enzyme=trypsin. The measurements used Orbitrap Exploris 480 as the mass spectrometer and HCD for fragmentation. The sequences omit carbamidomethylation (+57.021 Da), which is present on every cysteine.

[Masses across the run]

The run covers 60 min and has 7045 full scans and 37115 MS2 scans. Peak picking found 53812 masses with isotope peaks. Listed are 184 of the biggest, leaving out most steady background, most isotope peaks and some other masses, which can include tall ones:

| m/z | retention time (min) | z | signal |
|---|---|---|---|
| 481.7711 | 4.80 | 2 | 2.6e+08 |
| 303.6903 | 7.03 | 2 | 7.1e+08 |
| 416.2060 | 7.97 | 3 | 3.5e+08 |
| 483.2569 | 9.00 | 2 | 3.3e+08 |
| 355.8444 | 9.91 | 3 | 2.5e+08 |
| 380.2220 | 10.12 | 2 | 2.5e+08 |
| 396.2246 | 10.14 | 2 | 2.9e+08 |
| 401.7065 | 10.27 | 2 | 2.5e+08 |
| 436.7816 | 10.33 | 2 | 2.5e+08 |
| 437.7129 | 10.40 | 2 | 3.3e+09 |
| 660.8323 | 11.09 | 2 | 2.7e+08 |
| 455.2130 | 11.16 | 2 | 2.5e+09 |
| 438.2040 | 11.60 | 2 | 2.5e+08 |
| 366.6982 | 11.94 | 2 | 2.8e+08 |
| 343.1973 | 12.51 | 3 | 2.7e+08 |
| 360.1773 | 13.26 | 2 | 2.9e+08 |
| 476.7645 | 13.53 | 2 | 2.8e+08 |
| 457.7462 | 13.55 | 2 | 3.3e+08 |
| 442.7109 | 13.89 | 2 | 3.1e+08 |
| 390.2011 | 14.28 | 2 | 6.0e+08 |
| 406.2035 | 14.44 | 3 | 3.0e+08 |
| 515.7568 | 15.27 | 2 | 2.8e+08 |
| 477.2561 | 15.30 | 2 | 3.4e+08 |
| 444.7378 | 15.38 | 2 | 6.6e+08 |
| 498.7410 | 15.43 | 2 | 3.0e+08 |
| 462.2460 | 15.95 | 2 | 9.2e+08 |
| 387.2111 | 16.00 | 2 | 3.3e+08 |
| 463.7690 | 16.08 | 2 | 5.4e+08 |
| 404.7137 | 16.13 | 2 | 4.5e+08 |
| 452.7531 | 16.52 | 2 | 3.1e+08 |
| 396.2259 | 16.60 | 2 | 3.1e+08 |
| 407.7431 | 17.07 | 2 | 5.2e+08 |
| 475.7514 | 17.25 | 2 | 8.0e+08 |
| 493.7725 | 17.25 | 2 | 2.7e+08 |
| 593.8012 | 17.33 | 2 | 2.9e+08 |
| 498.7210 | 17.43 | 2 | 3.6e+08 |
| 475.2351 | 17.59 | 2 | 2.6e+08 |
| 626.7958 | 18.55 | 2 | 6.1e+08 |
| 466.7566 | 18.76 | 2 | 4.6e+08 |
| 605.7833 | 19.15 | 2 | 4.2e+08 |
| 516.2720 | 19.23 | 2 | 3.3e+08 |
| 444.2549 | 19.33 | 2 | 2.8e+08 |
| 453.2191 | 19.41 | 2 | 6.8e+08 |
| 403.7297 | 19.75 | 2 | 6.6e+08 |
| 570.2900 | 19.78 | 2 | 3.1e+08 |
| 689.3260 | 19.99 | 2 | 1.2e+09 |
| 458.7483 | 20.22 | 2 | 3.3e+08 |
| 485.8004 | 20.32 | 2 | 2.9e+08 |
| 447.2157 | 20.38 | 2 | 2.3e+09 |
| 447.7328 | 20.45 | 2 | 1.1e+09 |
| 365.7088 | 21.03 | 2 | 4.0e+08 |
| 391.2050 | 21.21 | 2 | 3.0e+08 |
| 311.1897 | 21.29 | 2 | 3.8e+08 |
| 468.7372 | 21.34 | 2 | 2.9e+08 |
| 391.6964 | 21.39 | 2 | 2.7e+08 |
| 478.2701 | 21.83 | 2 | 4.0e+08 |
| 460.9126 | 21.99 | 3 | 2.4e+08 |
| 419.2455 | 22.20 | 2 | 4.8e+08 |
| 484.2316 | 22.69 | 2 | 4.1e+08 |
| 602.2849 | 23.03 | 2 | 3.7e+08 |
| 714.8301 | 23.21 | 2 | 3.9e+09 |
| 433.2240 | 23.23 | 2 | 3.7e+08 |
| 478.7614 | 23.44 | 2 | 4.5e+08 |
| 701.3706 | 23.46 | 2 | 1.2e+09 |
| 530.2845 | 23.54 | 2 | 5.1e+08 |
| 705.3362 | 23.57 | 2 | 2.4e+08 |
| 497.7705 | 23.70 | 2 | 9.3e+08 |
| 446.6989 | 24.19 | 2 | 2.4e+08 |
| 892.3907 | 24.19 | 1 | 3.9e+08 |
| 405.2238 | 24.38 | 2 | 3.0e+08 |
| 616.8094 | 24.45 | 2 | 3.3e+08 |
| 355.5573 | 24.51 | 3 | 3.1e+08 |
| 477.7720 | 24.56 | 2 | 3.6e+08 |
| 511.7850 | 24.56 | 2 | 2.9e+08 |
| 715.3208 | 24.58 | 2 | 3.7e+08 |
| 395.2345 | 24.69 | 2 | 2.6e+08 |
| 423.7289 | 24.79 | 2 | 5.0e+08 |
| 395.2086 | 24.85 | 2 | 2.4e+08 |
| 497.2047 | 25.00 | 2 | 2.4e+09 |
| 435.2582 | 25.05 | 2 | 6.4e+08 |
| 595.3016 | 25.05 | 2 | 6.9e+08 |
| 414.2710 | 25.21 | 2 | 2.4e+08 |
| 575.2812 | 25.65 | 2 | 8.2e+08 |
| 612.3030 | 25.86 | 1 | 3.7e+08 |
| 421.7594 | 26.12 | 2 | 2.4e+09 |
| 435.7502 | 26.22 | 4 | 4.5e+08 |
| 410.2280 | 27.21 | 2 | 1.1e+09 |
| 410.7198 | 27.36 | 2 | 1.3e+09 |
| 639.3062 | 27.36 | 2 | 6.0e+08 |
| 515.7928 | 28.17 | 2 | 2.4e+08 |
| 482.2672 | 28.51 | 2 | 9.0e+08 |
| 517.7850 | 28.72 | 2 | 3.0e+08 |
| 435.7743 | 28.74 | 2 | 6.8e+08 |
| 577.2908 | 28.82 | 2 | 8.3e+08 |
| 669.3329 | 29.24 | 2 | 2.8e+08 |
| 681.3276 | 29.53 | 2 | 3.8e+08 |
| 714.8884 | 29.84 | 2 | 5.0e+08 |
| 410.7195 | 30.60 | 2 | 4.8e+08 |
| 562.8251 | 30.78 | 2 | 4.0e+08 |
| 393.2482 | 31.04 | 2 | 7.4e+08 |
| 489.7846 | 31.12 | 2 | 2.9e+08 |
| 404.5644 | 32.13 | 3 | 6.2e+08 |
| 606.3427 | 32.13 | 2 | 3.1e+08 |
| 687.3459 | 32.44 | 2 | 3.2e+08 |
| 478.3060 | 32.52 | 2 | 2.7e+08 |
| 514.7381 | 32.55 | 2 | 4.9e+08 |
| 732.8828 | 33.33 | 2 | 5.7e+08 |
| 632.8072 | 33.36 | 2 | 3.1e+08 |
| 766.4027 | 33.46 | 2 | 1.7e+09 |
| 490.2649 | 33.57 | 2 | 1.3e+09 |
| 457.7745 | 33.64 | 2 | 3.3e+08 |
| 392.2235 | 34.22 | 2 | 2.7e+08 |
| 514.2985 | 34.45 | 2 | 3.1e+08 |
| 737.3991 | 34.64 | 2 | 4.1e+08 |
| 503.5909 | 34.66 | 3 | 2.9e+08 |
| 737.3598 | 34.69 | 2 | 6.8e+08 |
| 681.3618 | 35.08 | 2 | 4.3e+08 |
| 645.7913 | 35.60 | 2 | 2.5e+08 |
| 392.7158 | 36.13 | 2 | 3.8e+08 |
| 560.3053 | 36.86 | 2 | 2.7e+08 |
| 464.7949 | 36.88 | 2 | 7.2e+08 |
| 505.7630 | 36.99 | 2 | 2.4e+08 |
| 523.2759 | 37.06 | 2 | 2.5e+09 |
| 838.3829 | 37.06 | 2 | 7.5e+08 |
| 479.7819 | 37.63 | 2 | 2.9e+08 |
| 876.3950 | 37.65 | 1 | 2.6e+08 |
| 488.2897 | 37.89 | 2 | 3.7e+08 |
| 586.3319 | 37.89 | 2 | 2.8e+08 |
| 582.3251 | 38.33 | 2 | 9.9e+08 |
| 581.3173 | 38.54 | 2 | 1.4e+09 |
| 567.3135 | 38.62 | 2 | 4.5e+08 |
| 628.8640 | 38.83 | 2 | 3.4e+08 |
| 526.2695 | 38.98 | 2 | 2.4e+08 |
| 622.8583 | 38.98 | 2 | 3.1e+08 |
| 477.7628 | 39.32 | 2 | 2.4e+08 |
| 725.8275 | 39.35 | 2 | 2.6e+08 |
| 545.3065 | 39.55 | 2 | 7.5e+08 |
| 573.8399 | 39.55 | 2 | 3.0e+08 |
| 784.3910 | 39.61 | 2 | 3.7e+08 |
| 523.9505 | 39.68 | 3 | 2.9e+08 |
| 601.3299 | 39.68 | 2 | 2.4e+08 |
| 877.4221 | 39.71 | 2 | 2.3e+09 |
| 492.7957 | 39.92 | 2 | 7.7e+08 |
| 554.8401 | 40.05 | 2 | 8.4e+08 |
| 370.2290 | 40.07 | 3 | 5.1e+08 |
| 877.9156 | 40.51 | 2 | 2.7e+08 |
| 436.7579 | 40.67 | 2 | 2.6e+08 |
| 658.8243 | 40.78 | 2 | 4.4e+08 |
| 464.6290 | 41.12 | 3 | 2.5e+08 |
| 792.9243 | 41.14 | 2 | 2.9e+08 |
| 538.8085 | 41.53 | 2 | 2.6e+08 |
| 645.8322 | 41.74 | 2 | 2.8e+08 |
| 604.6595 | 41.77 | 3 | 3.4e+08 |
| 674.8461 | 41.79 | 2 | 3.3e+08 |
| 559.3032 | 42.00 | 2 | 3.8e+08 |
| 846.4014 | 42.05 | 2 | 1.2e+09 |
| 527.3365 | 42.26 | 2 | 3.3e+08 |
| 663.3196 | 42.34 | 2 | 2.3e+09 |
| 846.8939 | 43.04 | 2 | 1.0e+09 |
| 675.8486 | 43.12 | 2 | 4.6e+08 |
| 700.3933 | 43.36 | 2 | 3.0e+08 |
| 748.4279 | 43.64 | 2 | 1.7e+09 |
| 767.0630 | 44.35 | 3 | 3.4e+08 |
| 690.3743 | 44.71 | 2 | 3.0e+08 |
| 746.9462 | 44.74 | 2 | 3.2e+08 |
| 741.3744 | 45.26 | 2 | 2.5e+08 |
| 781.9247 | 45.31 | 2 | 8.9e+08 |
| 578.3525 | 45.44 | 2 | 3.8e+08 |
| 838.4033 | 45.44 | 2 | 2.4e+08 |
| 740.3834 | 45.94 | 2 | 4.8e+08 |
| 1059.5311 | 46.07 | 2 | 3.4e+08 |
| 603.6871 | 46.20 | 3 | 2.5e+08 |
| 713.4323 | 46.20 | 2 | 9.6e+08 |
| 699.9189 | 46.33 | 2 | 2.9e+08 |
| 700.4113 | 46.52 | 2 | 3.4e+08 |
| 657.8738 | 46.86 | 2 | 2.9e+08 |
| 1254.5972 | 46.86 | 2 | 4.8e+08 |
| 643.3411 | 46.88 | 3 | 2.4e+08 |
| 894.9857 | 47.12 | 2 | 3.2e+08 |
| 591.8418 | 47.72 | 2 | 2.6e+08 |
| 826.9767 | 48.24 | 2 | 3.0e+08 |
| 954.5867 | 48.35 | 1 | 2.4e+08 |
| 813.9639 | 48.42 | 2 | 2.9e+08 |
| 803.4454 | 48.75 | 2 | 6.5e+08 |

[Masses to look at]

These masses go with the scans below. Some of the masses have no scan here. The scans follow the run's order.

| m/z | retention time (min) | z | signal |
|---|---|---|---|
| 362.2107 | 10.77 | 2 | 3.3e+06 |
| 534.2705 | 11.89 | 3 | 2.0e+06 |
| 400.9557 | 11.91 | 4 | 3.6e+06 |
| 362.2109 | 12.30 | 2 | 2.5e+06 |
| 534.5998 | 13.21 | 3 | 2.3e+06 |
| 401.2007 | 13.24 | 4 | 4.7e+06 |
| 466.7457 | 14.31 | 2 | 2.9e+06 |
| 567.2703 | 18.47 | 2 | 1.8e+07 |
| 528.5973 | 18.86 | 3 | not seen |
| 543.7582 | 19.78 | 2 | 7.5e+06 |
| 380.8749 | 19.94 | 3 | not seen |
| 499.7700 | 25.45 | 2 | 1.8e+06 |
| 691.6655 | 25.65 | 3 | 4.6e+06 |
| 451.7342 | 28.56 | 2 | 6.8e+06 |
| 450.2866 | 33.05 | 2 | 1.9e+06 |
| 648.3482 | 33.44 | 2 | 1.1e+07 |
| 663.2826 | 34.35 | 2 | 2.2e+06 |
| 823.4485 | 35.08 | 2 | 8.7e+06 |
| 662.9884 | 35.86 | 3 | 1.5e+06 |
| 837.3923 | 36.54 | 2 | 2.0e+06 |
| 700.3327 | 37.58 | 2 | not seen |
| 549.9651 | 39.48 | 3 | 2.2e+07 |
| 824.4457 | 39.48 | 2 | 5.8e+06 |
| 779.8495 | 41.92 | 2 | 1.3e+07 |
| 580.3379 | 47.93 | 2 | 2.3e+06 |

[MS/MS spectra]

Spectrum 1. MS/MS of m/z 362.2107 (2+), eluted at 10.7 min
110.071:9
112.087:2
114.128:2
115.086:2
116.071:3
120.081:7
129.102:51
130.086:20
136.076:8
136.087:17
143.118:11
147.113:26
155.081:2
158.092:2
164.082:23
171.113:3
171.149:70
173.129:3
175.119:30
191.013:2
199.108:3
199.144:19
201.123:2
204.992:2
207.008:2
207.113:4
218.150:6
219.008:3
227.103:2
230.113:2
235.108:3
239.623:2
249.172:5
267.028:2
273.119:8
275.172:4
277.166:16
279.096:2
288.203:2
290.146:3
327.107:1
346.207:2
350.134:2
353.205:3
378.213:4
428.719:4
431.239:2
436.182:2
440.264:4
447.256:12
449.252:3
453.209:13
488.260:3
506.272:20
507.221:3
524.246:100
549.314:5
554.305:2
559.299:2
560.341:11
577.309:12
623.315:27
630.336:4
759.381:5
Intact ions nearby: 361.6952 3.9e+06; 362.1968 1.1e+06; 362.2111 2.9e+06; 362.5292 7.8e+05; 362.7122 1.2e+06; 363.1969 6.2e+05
Possible identities:
- (+26.02)-HITAGAK (prob. 0.90)
Fragment annotation:
mz,ion
110.071,imm. H
129.102,y1-H2O
130.086,y1-NH3
136.087,a1
147.113,y1
164.082,b1
201.123,y2-NH3
218.150,y2
230.113,internal TAG
249.172,a2
275.172,y3
277.166,b2
346.207,y4
353.205,precursor-H2O++
378.213,b3
431.239,b4-H2O
447.256,y5
449.252,b4
488.260,b5-H2O
506.272,b5
549.314,a6
559.299,b6-H2O
560.341,y6
577.309,b6

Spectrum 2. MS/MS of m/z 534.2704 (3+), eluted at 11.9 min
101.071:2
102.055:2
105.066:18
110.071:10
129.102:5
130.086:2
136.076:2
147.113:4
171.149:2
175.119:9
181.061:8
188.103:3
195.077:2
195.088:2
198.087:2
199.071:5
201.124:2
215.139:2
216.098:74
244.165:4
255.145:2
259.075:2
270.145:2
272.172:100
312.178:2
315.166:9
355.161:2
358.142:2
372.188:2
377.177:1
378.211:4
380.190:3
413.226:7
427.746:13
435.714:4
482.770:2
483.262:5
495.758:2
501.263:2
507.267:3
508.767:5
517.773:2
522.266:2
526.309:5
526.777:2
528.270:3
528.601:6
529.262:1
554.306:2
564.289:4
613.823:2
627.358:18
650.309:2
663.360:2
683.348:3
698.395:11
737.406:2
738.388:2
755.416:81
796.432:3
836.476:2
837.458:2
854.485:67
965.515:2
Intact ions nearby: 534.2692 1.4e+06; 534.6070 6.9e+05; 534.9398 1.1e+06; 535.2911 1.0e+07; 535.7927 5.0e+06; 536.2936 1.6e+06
Possible identities:
- QM(+15.99)VVHGHIEVNGHK (prob. 0.90)
Fragment annotation:
mz,ion
101.071,a1
102.055,imm. E
110.071,imm. H
129.102,y1-H2O
130.086,y1-NH3
147.113,y1
259.075,b2-NH3
358.142,b3-NH3
495.758,y9++
528.270,precursor-H2O+++
528.601,precursor-NH3+++
554.306,y5
564.289,y10++
613.823,y11++
650.309,b6-H2O
663.360,y12++
683.348,y6
796.432,y7

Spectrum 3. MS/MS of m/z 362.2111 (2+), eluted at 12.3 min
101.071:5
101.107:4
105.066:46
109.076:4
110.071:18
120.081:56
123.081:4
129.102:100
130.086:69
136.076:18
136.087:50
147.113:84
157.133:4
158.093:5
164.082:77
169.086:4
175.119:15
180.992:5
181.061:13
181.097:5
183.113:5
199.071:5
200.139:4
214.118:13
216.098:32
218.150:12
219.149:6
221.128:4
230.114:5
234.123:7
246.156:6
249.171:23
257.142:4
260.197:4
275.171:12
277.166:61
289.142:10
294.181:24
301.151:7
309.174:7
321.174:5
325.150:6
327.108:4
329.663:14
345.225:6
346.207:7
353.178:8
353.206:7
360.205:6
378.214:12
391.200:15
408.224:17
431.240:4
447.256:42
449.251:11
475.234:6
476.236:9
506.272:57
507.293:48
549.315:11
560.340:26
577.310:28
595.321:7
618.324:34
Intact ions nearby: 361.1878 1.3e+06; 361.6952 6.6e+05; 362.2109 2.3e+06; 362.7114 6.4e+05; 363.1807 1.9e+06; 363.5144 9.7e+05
Same precursor as scan 1, but 2 min later. Recurring here: scan 1's b5, b6, y1, y2, y3, y4, y5 and y6.
Possible identities:
- (+26.02)-HITAGAK (prob. 0.85)
Fragment annotation:
mz,ion
101.107,imm. K
110.071,imm. H
129.102,y1-H2O
130.086,y1-NH3
136.087,a1
147.113,y1
164.082,b1
200.139,y2-H2O
218.150,y2
230.114,internal TAG
249.171,a2
275.171,y3
277.166,b2
301.151,internal TAGA
346.207,y4
353.206,precursor-H2O++
360.205,b3-H2O
378.214,b3
431.240,b4-H2O
447.256,y5
449.251,b4
506.272,b5
549.315,a6
560.340,y6
577.310,b6

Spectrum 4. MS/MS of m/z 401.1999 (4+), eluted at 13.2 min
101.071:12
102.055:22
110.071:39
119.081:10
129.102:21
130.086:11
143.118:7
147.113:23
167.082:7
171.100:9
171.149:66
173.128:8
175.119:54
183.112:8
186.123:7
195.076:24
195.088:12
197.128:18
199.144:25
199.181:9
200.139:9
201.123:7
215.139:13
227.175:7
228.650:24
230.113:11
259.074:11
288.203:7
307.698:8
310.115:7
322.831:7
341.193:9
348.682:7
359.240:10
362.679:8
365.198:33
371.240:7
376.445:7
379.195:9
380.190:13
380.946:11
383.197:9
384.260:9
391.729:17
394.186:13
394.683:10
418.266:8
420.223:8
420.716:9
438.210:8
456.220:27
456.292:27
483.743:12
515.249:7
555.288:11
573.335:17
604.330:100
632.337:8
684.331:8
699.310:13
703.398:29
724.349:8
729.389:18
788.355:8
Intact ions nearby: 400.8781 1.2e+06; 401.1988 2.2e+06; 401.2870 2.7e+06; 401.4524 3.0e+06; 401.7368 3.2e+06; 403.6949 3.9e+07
Against scan 2, this peptide measures about 0.98 Da heavier. Recurring here: scan 2's y1. Moved by the same mass: scan 2's y5 to 555.288, y6 to 684.331.
Possible identities:
- QM(+15.99)VVHGHIEVN(+0.98)GHK (prob. 0.75)
Fragment annotation:
mz,ion
101.071,a1
102.055,imm. E
110.071,imm. H
129.102,y1-H2O
130.086,y1-NH3
147.113,y1
171.100,y3++
259.074,b2-NH3
341.193,y3
394.186,b7-H2O++
394.683,b7-NH3++
438.210,y4-H2O
456.220,y4
515.249,b9-H2O++
555.288,y5
684.331,y6
788.355,b7-NH3

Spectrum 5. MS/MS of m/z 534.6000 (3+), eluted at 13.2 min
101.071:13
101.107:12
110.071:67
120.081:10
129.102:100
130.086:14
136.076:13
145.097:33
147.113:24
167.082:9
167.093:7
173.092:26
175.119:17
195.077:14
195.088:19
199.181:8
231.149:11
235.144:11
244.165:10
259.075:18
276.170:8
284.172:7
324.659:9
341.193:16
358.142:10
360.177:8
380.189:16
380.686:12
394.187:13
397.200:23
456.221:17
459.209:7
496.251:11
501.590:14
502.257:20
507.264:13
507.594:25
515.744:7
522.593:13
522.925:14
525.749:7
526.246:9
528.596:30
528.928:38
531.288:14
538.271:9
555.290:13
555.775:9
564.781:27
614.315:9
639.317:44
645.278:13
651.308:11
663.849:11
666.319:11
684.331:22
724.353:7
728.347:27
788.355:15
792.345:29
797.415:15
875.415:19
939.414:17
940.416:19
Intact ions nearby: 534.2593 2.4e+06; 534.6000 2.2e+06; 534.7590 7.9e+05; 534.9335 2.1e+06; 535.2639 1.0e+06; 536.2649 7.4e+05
Against scan 2, this peptide measures about 0.99 Da heavier. The peaks in common include that scan's y1. Shifted by that mass, divided by the ion's charge: that scan's y5 to 555.290, y6 to 684.331, y7 to 797.415, y9++ to 496.251, y10++ to 564.781.
Possible identities:
- QM(+15.99)VVHGHIEVN(+0.98)GHK (prob. 0.99)
Fragment annotation:
mz,ion
101.071,a1
101.107,imm. K
110.071,imm. H
129.102,y1-H2O
130.086,y1-NH3
147.113,y1
167.093,internal HG-CO
195.088,internal HG
259.075,b2-NH3
284.172,y2
341.193,y3
358.142,b3-NH3
394.187,b7-H2O++
456.221,y4
496.251,y9++
515.744,b9-NH3++
528.596,precursor-H2O+++
528.928,precursor-NH3+++
555.290,y5
555.775,y10-H2O++
564.781,y10++
614.315,y11++
663.849,y12++
666.319,y6-H2O
684.331,y6
728.347,b13++
788.355,b7-NH3
797.415,y7

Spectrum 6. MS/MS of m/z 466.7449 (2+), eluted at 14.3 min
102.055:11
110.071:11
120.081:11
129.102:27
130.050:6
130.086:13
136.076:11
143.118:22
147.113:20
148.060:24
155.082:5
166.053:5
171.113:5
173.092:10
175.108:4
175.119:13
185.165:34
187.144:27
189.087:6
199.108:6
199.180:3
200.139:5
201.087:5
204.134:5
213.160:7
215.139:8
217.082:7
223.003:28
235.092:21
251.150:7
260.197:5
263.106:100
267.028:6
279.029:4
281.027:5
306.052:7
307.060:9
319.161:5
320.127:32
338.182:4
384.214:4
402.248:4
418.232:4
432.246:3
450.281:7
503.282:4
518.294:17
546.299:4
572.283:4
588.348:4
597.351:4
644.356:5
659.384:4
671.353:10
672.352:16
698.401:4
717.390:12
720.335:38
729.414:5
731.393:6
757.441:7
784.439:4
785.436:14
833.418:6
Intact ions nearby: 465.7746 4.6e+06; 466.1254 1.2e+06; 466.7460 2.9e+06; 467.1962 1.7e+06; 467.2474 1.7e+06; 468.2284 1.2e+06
Possible identities:
- AKHLFTSE (prob. 0.98)
Fragment annotation:
mz,ion
102.055,imm. E
110.071,imm. H
120.081,imm. F
130.050,y1-H2O
148.060,y1
200.139,b2
217.082,y2-H2O
235.092,y2
384.214,b7-H2O++
450.281,b4
597.351,b5
698.401,b6
757.441,a7
785.436,b7

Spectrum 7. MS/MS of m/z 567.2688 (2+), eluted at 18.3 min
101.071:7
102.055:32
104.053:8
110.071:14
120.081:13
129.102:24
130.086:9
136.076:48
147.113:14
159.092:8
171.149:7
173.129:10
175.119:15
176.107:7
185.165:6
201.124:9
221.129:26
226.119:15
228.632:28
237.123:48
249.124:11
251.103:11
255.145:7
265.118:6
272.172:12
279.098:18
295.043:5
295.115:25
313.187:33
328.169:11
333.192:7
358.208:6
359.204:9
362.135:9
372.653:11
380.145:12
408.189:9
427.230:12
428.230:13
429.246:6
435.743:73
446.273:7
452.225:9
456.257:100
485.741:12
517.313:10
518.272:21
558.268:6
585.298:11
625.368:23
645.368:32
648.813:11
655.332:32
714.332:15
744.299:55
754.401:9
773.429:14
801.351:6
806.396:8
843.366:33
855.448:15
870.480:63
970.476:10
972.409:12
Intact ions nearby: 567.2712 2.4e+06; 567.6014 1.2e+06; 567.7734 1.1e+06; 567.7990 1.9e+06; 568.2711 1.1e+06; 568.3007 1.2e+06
Possible identities: unidentified

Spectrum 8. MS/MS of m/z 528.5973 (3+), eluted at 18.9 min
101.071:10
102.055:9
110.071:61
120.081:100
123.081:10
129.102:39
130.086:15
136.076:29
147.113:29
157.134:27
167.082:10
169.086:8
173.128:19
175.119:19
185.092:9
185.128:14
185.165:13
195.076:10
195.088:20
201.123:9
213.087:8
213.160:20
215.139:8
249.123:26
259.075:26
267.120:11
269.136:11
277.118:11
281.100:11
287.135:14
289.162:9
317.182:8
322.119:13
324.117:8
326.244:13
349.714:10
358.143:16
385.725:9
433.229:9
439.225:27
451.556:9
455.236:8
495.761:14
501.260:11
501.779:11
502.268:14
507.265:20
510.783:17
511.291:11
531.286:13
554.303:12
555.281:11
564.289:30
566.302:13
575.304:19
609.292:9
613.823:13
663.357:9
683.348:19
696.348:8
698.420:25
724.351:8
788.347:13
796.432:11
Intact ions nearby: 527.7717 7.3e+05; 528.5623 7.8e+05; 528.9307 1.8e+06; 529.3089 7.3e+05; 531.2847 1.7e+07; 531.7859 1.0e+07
Against scan 2, the neutral mass is about 17.02 Da lighter. The peaks in common include that scan's y1, y5, y6, y7, y9++, y10++, y11++ and y12++.
Possible identities:
- (-17.03)-QM(+15.99)VVHGHIEVNGHK (prob. 0.99)
Fragment annotation:
mz,ion
101.071,imm. Q
102.055,imm. E
110.071,imm. H
129.102,y1-H2O
130.086,y1-NH3
147.113,y1
195.076,b2-CH4SO
259.075,b2
358.143,b3
455.236,y4
495.761,y9++
507.265,precursor-CH4SO+++
554.303,y5
555.281,y10-H2O++
564.289,y10++
613.823,y11++
663.357,y12++
683.348,y6
724.351,b7-CH4SO
788.347,b7
796.432,y7

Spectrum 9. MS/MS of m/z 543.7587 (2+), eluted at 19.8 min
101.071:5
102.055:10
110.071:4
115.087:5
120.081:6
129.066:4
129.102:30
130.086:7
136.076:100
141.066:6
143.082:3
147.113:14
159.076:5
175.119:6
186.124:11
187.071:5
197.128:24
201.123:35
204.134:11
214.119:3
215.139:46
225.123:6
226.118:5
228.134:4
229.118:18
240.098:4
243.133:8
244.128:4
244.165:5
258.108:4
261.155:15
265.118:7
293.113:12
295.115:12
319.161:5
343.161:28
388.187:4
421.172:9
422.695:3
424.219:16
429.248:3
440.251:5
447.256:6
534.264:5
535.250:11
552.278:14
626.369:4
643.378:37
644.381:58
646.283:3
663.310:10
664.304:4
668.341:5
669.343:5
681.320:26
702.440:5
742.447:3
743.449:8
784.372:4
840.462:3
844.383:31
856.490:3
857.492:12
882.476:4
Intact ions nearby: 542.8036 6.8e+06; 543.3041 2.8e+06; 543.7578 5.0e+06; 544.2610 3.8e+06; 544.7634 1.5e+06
Possible identities:
- ELYEQYNK (prob. 0.99)
Fragment annotation:
mz,ion
101.071,imm. Q
102.055,a1
129.102,y1-H2O
130.086,y1-NH3
136.076,imm. Y
147.113,y1
215.139,a2
225.123,b2-H2O
240.098,internal EQ-H2O
243.133,b2
244.128,y2-NH3
258.108,internal EQ
261.155,y2
265.118,internal YE-CO
293.113,internal YE
388.187,b3-H2O
421.172,internal YEQ
422.695,y6++
424.219,y3
534.264,y4-H2O
552.278,y4
681.320,y5
844.383,y6

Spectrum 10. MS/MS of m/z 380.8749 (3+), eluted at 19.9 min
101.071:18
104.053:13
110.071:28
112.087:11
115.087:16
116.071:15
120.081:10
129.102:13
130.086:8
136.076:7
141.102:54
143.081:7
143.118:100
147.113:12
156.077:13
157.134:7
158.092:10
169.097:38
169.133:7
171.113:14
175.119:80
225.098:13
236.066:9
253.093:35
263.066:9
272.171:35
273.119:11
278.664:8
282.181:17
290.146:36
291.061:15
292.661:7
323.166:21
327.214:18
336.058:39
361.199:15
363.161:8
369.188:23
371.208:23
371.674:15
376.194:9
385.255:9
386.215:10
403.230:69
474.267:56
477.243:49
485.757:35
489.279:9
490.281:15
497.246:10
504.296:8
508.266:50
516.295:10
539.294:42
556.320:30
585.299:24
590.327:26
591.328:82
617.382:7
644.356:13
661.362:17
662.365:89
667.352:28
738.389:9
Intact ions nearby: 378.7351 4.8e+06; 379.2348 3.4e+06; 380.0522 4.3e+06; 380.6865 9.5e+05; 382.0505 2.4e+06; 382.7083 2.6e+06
Possible identities:
- GIRPDQALDR (prob. 0.99)
Fragment annotation:
mz,ion
101.071,imm. Q
112.087,imm. R-NH3
143.118,a2
158.092,y1-NH3
171.113,b2
175.119,y1
273.119,y2-NH3
290.146,y2
292.661,y5-H2O++
327.214,b3
369.188,internal RPD
403.230,y3
474.267,y4
477.243,y8-NH3++
485.757,y8++
497.246,internal RPDQ
539.294,b5
585.299,y5-NH3
667.352,b6
738.389,b7

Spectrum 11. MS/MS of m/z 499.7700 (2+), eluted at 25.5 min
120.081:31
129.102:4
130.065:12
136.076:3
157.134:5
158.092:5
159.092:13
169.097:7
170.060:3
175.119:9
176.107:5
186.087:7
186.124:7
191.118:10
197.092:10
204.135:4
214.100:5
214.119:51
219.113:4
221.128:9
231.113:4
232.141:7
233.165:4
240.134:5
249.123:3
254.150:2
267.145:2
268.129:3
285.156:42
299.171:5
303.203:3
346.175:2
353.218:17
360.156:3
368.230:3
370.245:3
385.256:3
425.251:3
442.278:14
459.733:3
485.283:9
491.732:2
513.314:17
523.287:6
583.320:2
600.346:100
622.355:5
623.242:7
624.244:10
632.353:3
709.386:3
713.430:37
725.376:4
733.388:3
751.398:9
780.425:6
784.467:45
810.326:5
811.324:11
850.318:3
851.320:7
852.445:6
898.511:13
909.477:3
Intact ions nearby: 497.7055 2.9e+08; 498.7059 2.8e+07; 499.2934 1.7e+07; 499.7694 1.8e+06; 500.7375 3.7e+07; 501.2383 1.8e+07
Possible identities: unknown

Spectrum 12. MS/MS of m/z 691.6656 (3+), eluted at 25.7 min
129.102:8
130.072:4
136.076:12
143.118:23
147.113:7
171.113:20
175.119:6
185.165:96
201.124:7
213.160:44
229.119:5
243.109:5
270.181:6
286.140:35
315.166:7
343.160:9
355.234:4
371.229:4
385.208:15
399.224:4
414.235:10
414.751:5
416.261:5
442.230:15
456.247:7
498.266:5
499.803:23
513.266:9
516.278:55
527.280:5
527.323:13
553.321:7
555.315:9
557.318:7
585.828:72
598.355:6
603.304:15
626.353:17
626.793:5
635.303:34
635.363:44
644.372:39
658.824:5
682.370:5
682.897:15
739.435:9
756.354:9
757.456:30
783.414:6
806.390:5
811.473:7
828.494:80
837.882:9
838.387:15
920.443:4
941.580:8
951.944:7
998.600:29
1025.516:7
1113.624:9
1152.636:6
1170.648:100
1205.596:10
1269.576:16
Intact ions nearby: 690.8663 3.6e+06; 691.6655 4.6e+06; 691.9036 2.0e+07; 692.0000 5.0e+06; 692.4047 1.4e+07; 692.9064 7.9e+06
Possible identities:
- VADLYNQPM(+15.99)NQTEHQLR (prob. 0.99)
Fragment annotation:
mz,ion
136.076,imm. Y
143.118,a2
171.113,b2
175.119,y1
286.140,b3
371.229,a4
399.224,b4
416.261,y3
513.266,y8++
553.321,y4
603.304,y10-CH4SO++
626.793,y10-NH3++
635.303,y10++
682.370,y5
756.354,y12++
783.414,y6
837.882,y13++
838.387,y13++ isotope
951.944,y15++
1025.516,y8
1205.596,y10-CH4SO
Likely interfering peptide: IVGDGIAIKPTGNK [z=2] - y1 147.113, b2 213.160, b3 270.181, b4 385.208, b5 442.230, y5 516.278, b6 555.315, b7 626.353, y6 644.372, b8 739.435, y7 757.456, y8 828.494, y9 941.580, y10 998.600, y11 1113.624, y12 1170.648

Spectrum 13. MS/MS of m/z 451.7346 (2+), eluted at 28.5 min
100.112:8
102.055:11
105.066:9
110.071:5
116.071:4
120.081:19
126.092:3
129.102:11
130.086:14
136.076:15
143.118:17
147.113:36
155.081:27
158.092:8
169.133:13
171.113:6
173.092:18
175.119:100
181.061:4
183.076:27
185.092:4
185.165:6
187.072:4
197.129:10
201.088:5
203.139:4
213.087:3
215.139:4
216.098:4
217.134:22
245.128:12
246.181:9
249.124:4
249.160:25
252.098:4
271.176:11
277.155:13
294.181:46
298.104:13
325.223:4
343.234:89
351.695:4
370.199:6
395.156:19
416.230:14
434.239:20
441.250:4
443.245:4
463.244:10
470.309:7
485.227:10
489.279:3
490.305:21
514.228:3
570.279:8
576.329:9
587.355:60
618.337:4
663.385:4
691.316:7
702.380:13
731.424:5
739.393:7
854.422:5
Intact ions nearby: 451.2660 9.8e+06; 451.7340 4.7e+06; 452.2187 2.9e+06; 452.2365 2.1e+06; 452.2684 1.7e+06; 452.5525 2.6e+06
Possible identities:
- EADPFPVK (prob. 0.99)
Fragment annotation:
mz,ion
102.055,a1
120.081,imm. F
129.102,y1-H2O
130.086,y1-NH3
147.113,y1
169.133,internal PV-CO
173.092,a2
183.076,b2-H2O
185.092,internal DP-CO
187.072,internal AD
197.129,internal PV
201.088,b2
213.087,internal DP
217.134,internal PF-CO
245.128,internal PF
246.181,y2
294.181,y5++
298.104,b3-H2O
325.223,y3-H2O
343.234,y3
351.695,y6++
395.156,b4-H2O
441.250,internal PFPV
490.305,y4
587.355,y5
702.380,y6

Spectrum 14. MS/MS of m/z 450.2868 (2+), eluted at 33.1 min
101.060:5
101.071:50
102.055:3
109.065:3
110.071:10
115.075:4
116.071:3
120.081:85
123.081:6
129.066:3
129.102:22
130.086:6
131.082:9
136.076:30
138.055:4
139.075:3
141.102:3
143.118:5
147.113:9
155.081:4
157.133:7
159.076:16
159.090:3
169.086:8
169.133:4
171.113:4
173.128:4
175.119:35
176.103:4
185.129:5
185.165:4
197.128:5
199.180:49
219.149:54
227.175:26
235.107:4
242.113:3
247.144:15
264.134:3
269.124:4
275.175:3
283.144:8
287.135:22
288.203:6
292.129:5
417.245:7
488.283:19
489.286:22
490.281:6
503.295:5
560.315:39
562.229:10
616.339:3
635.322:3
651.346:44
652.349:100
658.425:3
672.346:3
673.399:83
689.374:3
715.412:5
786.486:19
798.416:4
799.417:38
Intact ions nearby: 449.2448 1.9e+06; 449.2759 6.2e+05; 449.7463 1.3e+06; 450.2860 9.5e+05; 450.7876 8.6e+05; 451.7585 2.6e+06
Possible identities:
- ILLGSQLR (prob. 0.30)
- LILGSQLR (prob. 0.30)
- LLLGSQLR (prob. 0.30)
These differ only by I and L, which have the same mass.
Fragment annotation, assuming the first:
mz,ion
101.071,imm. Q
175.119,y1
199.180,a2
227.175,b2
288.203,y2
503.295,y4
560.315,y5
673.399,y6
786.486,y7
Likely interfering peptide: VFYALER [z=2] - b2 247.144, y3 417.245, y4 488.283, y5 651.346, y6 798.416

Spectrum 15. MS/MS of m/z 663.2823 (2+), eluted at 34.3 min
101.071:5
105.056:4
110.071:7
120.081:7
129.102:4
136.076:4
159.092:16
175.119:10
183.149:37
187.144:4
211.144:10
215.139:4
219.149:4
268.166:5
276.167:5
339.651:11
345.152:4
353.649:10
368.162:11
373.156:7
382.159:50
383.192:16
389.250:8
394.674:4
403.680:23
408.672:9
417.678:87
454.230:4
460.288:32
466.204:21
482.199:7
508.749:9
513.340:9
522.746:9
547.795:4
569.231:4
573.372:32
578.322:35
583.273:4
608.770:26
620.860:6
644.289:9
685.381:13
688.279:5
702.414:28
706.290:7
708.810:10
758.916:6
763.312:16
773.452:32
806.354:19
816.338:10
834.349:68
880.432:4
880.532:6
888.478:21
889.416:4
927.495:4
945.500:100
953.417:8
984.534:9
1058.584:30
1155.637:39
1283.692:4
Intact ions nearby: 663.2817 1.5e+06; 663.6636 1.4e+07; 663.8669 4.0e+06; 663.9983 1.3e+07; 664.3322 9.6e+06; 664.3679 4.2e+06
Possible identities:
- GEWGSATWEM(+15.99)R (prob. 0.60)
Fragment annotation:
mz,ion
159.092,imm. W
175.119,y1
345.152,a3
373.156,b3
889.416,y8-CH4SO
953.417,y8
Likely interfering peptide: AGTHDSHGAPLGDAEIALTR [z=3] - y2 276.167, y3 389.250, y4 460.288, b5 482.199, b6 569.231, y5 573.372, y6 702.414, b7 706.290, b8 763.312, y7 773.452, b9 834.349, y8 888.478, y9 945.500, y10 1058.584, y11 1155.637, y13 1283.692

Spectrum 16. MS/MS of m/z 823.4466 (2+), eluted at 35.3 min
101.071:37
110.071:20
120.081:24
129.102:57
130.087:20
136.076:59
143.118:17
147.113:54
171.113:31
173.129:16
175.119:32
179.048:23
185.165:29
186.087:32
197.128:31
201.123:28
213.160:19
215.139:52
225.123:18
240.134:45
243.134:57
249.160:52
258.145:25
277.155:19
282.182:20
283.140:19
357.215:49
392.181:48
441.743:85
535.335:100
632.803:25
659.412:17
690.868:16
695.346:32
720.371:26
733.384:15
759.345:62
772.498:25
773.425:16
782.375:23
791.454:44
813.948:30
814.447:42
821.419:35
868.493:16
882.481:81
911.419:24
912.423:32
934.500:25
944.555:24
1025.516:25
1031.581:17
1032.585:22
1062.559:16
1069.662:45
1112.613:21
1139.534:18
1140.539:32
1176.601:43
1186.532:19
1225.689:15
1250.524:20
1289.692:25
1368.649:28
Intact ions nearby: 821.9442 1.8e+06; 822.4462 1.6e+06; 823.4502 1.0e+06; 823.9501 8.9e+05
Possible identities:
- EKVINQLTGGLAGM(+15.99)AK (prob. 0.99)
Fragment annotation:
mz,ion
101.071,imm. Q
129.102,y1-H2O
130.087,y1-NH3
147.113,y1
201.123,y2-NH3
240.134,b2-H2O
258.145,b2
357.215,b3
720.371,y8
791.454,precursor-CH4SO++
814.447,precursor-H2O++
821.419,y9
934.500,y10
1062.559,y11
1112.613,y12-CH4SO
1176.601,y12
1225.689,y13-CH4SO
1289.692,y13

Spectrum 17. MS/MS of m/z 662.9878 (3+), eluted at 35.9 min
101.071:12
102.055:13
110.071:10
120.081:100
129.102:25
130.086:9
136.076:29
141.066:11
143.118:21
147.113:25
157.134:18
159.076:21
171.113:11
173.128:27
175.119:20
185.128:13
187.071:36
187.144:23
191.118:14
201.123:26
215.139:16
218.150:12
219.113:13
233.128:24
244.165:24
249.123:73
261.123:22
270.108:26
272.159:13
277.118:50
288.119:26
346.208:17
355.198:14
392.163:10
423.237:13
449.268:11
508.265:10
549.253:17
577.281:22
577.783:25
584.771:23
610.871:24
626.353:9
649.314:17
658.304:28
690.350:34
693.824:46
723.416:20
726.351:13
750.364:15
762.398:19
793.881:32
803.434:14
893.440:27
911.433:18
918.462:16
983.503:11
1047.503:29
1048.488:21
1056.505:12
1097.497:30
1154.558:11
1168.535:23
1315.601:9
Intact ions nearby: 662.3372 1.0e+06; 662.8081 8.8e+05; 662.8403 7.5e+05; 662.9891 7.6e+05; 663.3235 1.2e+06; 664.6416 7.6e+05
Possible identities:
- GETLSIAFAGEGQHQDAGAK (prob. 0.99)
Fragment annotation:
mz,ion
101.071,imm. Q
102.055,imm. E
110.071,imm. H
120.081,imm. F
129.102,y1-H2O
130.086,y1-NH3
147.113,y1
157.134,internal IA-CO
159.076,a2
185.128,internal IA
187.071,b2
187.144,internal TL-CO
191.118,internal AF-CO
201.123,y2-NH3
215.139,internal TL
218.150,y2
219.113,internal AF
270.108,b3-H2O
272.159,internal SIA
288.119,b3
346.208,y4
549.253,y11++
584.771,y12++
658.304,y13++
693.824,y14++
726.351,y7
750.364,y15++
793.881,y16++
911.433,y9
1097.497,y11
1168.535,y12
1315.601,y13

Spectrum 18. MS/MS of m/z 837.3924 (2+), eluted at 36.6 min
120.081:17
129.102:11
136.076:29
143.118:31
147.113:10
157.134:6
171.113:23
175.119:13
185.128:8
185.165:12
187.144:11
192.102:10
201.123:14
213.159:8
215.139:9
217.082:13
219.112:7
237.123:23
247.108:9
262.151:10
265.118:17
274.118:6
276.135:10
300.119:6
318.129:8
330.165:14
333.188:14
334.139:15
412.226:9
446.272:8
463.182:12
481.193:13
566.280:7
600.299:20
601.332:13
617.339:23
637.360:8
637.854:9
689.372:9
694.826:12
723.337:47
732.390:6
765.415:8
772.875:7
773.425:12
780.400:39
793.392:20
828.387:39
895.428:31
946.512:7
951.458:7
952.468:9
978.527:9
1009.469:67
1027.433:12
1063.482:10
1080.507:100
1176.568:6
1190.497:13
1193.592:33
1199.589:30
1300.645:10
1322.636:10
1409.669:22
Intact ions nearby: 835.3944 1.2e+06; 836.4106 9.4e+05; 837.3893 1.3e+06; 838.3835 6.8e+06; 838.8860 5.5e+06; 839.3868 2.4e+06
Possible identities:
- YTSELANDYGNLASR (prob. 0.99)
Fragment annotation:
mz,ion
136.076,imm. Y
157.134,internal LA-CO
175.119,y1
185.128,internal LA
217.082,internal SE
237.123,a2
247.108,b2-H2O
262.151,y2
265.118,b2
300.119,internal TSE-H2O
318.129,internal TSE
330.165,internal SEL
333.188,y3
334.139,b3-H2O
446.272,y4
463.182,b4-H2O
481.193,b4
617.339,y6
780.400,y7
828.387,precursor-H2O++
895.428,y8
1009.469,y9
1063.482,y10-NH3
1080.507,y10
1176.568,y11-NH3
1193.592,y11
1322.636,y12
1409.669,y13

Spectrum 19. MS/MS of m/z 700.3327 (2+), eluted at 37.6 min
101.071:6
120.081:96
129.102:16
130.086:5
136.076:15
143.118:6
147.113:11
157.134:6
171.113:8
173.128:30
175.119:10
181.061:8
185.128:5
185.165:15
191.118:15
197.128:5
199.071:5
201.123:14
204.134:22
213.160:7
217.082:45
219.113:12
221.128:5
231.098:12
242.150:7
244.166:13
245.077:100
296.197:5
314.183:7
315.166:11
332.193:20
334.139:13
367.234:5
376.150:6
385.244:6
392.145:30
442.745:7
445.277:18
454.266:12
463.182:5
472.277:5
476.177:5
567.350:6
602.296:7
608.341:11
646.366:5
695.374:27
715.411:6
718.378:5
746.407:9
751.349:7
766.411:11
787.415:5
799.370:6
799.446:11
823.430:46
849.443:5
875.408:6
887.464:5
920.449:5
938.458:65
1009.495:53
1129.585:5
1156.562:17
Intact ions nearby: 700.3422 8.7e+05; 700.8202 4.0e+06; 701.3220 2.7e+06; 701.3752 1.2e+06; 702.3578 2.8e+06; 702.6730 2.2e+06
Possible identities: unknown

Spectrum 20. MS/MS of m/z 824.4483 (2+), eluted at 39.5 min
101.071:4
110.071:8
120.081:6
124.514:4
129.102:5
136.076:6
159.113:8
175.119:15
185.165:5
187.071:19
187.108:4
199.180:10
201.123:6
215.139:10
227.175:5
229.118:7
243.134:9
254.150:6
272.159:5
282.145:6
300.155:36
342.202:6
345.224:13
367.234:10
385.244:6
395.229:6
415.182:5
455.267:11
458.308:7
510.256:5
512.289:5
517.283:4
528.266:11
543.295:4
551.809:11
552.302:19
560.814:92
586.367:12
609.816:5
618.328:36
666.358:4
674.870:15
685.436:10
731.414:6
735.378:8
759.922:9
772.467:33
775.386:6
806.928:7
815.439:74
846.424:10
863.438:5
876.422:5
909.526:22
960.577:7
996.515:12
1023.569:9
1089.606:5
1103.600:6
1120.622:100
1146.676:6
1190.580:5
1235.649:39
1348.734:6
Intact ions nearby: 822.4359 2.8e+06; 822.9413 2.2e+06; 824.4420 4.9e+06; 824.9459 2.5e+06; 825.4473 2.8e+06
Possible identities:
- EGLIDPNHSVQIGIR (prob. 0.90)
Fragment annotation:
mz,ion
101.071,imm. Q
110.071,imm. H
159.113,internal SV-CO
175.119,y1
187.071,b2
187.108,internal SV
199.180,internal LI-CO
201.123,internal ID-CO
227.175,internal LI
229.118,internal ID
272.159,a3
282.145,b3-H2O
300.155,b3
342.202,internal LID
345.224,y3
395.229,b4-H2O
455.267,y8++
458.308,y4
510.256,b5-H2O
512.289,y9++
528.266,b5
551.809,y10-H2O++
552.302,y10-NH3++
560.814,y10++
586.367,y5
609.816,y11-NH3++
618.328,y11++
666.358,y12-NH3++
674.870,y12++
685.436,y6
731.414,y13++
759.922,y14++
772.467,y7
815.439,precursor-H2O++
876.422,b8
909.526,y8
1023.569,y9
1103.600,y10-NH3
1120.622,y10
1190.580,b11
1235.649,y11
1348.734,y12

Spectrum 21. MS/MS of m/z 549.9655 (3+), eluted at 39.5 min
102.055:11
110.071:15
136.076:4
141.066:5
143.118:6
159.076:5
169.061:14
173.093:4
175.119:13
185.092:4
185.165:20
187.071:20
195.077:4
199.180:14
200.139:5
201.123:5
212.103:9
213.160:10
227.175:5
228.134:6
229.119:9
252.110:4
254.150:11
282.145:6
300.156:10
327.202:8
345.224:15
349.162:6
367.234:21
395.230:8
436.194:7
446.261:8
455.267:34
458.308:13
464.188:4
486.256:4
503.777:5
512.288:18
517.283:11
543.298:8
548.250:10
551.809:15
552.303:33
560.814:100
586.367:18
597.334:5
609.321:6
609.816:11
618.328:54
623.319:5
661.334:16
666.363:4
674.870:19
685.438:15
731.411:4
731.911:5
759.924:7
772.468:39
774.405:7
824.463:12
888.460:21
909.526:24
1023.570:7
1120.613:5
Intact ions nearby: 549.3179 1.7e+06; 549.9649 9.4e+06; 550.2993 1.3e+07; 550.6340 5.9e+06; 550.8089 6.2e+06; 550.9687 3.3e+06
Same neutral mass as scan 20, in a different charge state and at about the same time. Shared peaks include that scan's y9, y9++, y10, y10++, y11++, y12++, y13++ and y14++.
Possible identities:
- EGLIDPNHSVQIGIR (prob. 0.99)
Fragment annotation:
mz,ion
102.055,a1
110.071,imm. H
159.076,a2
169.061,b2-H2O
175.119,y1
187.071,b2
199.180,internal LI-CO
200.139,internal VQ-CO
201.123,internal ID-CO
212.103,internal PN
227.175,internal LI
228.134,internal VQ
229.119,internal ID
252.110,internal NH
282.145,b3-H2O
300.156,b3
345.224,y3
349.162,internal PNH
395.230,b4-H2O
436.194,internal PNHS
446.261,y8-H2O++
455.267,y8++
458.308,y4
464.188,internal DPNH
503.777,y9-NH3++
512.288,y9++
551.809,y10-H2O++
552.303,y10-NH3++
560.814,y10++
586.367,y5
609.321,y11-H2O++
609.816,y11-NH3++
618.328,y11++
666.363,y12-NH3++
674.870,y12++
685.438,y6
731.411,y13++
731.911,y13++ isotope
759.924,y14++
772.468,y7
909.526,y8
1023.570,y9
1120.613,y10

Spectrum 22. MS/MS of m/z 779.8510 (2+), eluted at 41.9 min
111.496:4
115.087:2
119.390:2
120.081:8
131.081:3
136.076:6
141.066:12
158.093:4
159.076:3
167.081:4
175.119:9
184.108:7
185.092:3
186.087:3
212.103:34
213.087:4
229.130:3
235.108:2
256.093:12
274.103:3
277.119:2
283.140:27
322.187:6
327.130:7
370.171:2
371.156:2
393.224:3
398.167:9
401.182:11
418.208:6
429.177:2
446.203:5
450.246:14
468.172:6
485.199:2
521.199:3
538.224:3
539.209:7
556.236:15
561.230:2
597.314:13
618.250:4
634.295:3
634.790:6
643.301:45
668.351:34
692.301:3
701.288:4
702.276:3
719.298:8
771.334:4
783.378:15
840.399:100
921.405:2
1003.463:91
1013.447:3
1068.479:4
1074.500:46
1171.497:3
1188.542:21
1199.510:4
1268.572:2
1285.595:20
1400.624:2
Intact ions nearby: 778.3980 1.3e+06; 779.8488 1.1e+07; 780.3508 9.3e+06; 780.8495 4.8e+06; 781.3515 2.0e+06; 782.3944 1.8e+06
Possible identities:
- GTDPNAYGDAFGAFR (prob. 0.99)
Fragment annotation:
mz,ion
120.081,imm. F
131.081,a2
136.076,imm. Y
141.066,b2-H2O
158.093,y1-NH3
159.076,b2
175.119,y1
184.108,internal PN-CO
185.092,internal DP-CO
186.087,internal NA
212.103,internal PN
213.087,internal DP
235.108,internal AY
256.093,b3-H2O
274.103,b3
283.140,internal PNA
322.187,y2
327.130,internal DPN
371.156,b4
393.224,y3
398.167,internal DPNA
446.203,internal PNAY
450.246,y4
468.172,b5-NH3
485.199,b5
538.224,b6-H2O
539.209,b6-NH3
556.236,b6
597.314,y5
618.250,internal PNAYGD
634.295,y12-H2O++
634.790,y12-NH3++
643.301,y12++
668.351,y6
692.301,y13-NH3++
701.288,b7-H2O
702.276,b7-NH3
719.298,b7
771.334,precursor-NH3++
783.378,y7
840.399,y8
1003.463,y9
1074.500,y10
1188.542,y11
1268.572,y12-NH3
1285.595,y12
1400.624,y13

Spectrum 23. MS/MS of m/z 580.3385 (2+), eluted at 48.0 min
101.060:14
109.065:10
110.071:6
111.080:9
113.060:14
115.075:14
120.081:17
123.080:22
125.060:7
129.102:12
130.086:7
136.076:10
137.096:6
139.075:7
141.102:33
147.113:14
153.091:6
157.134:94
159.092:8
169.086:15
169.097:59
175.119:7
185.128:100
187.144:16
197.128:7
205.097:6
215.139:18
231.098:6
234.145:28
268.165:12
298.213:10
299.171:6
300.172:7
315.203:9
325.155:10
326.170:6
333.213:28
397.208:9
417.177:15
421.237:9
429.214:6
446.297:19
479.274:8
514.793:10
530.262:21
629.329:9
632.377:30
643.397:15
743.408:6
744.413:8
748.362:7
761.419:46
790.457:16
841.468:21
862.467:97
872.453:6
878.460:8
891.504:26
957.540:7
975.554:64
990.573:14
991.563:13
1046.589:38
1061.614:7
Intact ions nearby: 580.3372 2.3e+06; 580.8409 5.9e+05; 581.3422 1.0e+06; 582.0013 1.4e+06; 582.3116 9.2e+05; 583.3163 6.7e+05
Possible identities:
- LALTEWLVSK (prob. 0.99)
Fragment annotation:
mz,ion
129.102,y1-H2O
130.086,y1-NH3
147.113,y1
157.134,a2
159.092,imm. W
185.128,b2
187.144,internal LT-CO
197.128,internal LT-H2O
215.139,internal LT
231.098,internal TE
234.145,y2
298.213,b3
300.172,internal WL
315.203,y3-H2O
333.213,y3
417.177,internal TEW
429.214,internal EWL
446.297,y4
479.274,y8-H2O++
514.793,y9-H2O++
530.262,internal LTEW
632.377,y5
743.408,y6-H2O
761.419,y6
862.467,y7
957.540,y8-H2O
975.554,y8
1046.589,y9

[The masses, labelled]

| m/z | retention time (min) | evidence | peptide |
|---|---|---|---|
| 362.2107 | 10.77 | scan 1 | (+26.02)-HITAGAK |
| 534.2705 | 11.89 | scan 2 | QM(+15.99)VVHGHIEVNGHK |
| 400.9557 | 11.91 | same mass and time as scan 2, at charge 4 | QM(+15.99)VVHGHIEVNGHK |
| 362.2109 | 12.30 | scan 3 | (+26.02)-HITAGAK |
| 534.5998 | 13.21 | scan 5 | QM(+15.99)VVHGHIEVN(+0.98)GHK |
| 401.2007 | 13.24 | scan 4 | QM(+15.99)VVHGHIEVN(+0.98)GHK (uncertain) |
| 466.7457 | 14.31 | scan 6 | AKHLFTSE |
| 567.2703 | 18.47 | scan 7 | not assigned |
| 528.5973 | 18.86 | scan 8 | (-17.03)-QM(+15.99)VVHGHIEVNGHK |
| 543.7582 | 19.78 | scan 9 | ELYEQYNK |
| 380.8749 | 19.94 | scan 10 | GIRPDQALDR |
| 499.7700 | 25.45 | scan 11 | not assigned |
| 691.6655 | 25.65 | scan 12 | VADLYNQPM(+15.99)NQTEHQLR |
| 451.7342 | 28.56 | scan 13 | EADPFPVK |
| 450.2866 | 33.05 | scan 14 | ILLGSQLR (I or L uncertain) |
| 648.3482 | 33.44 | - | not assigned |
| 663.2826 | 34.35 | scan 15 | GEWGSATWEM(+15.99)R (uncertain) |
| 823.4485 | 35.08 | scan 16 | EKVINQLTGGLAGM(+15.99)AK |
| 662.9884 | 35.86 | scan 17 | GETLSIAFAGEGQHQDAGAK |
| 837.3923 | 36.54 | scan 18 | YTSELANDYGNLASR |
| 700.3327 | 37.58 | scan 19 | not assigned |
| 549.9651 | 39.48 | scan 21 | EGLIDPNHSVQIGIR |
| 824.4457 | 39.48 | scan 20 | EGLIDPNHSVQIGIR |
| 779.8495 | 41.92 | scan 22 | GTDPNAYGDAFGAFR |
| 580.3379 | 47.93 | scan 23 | LALTEWLVSK |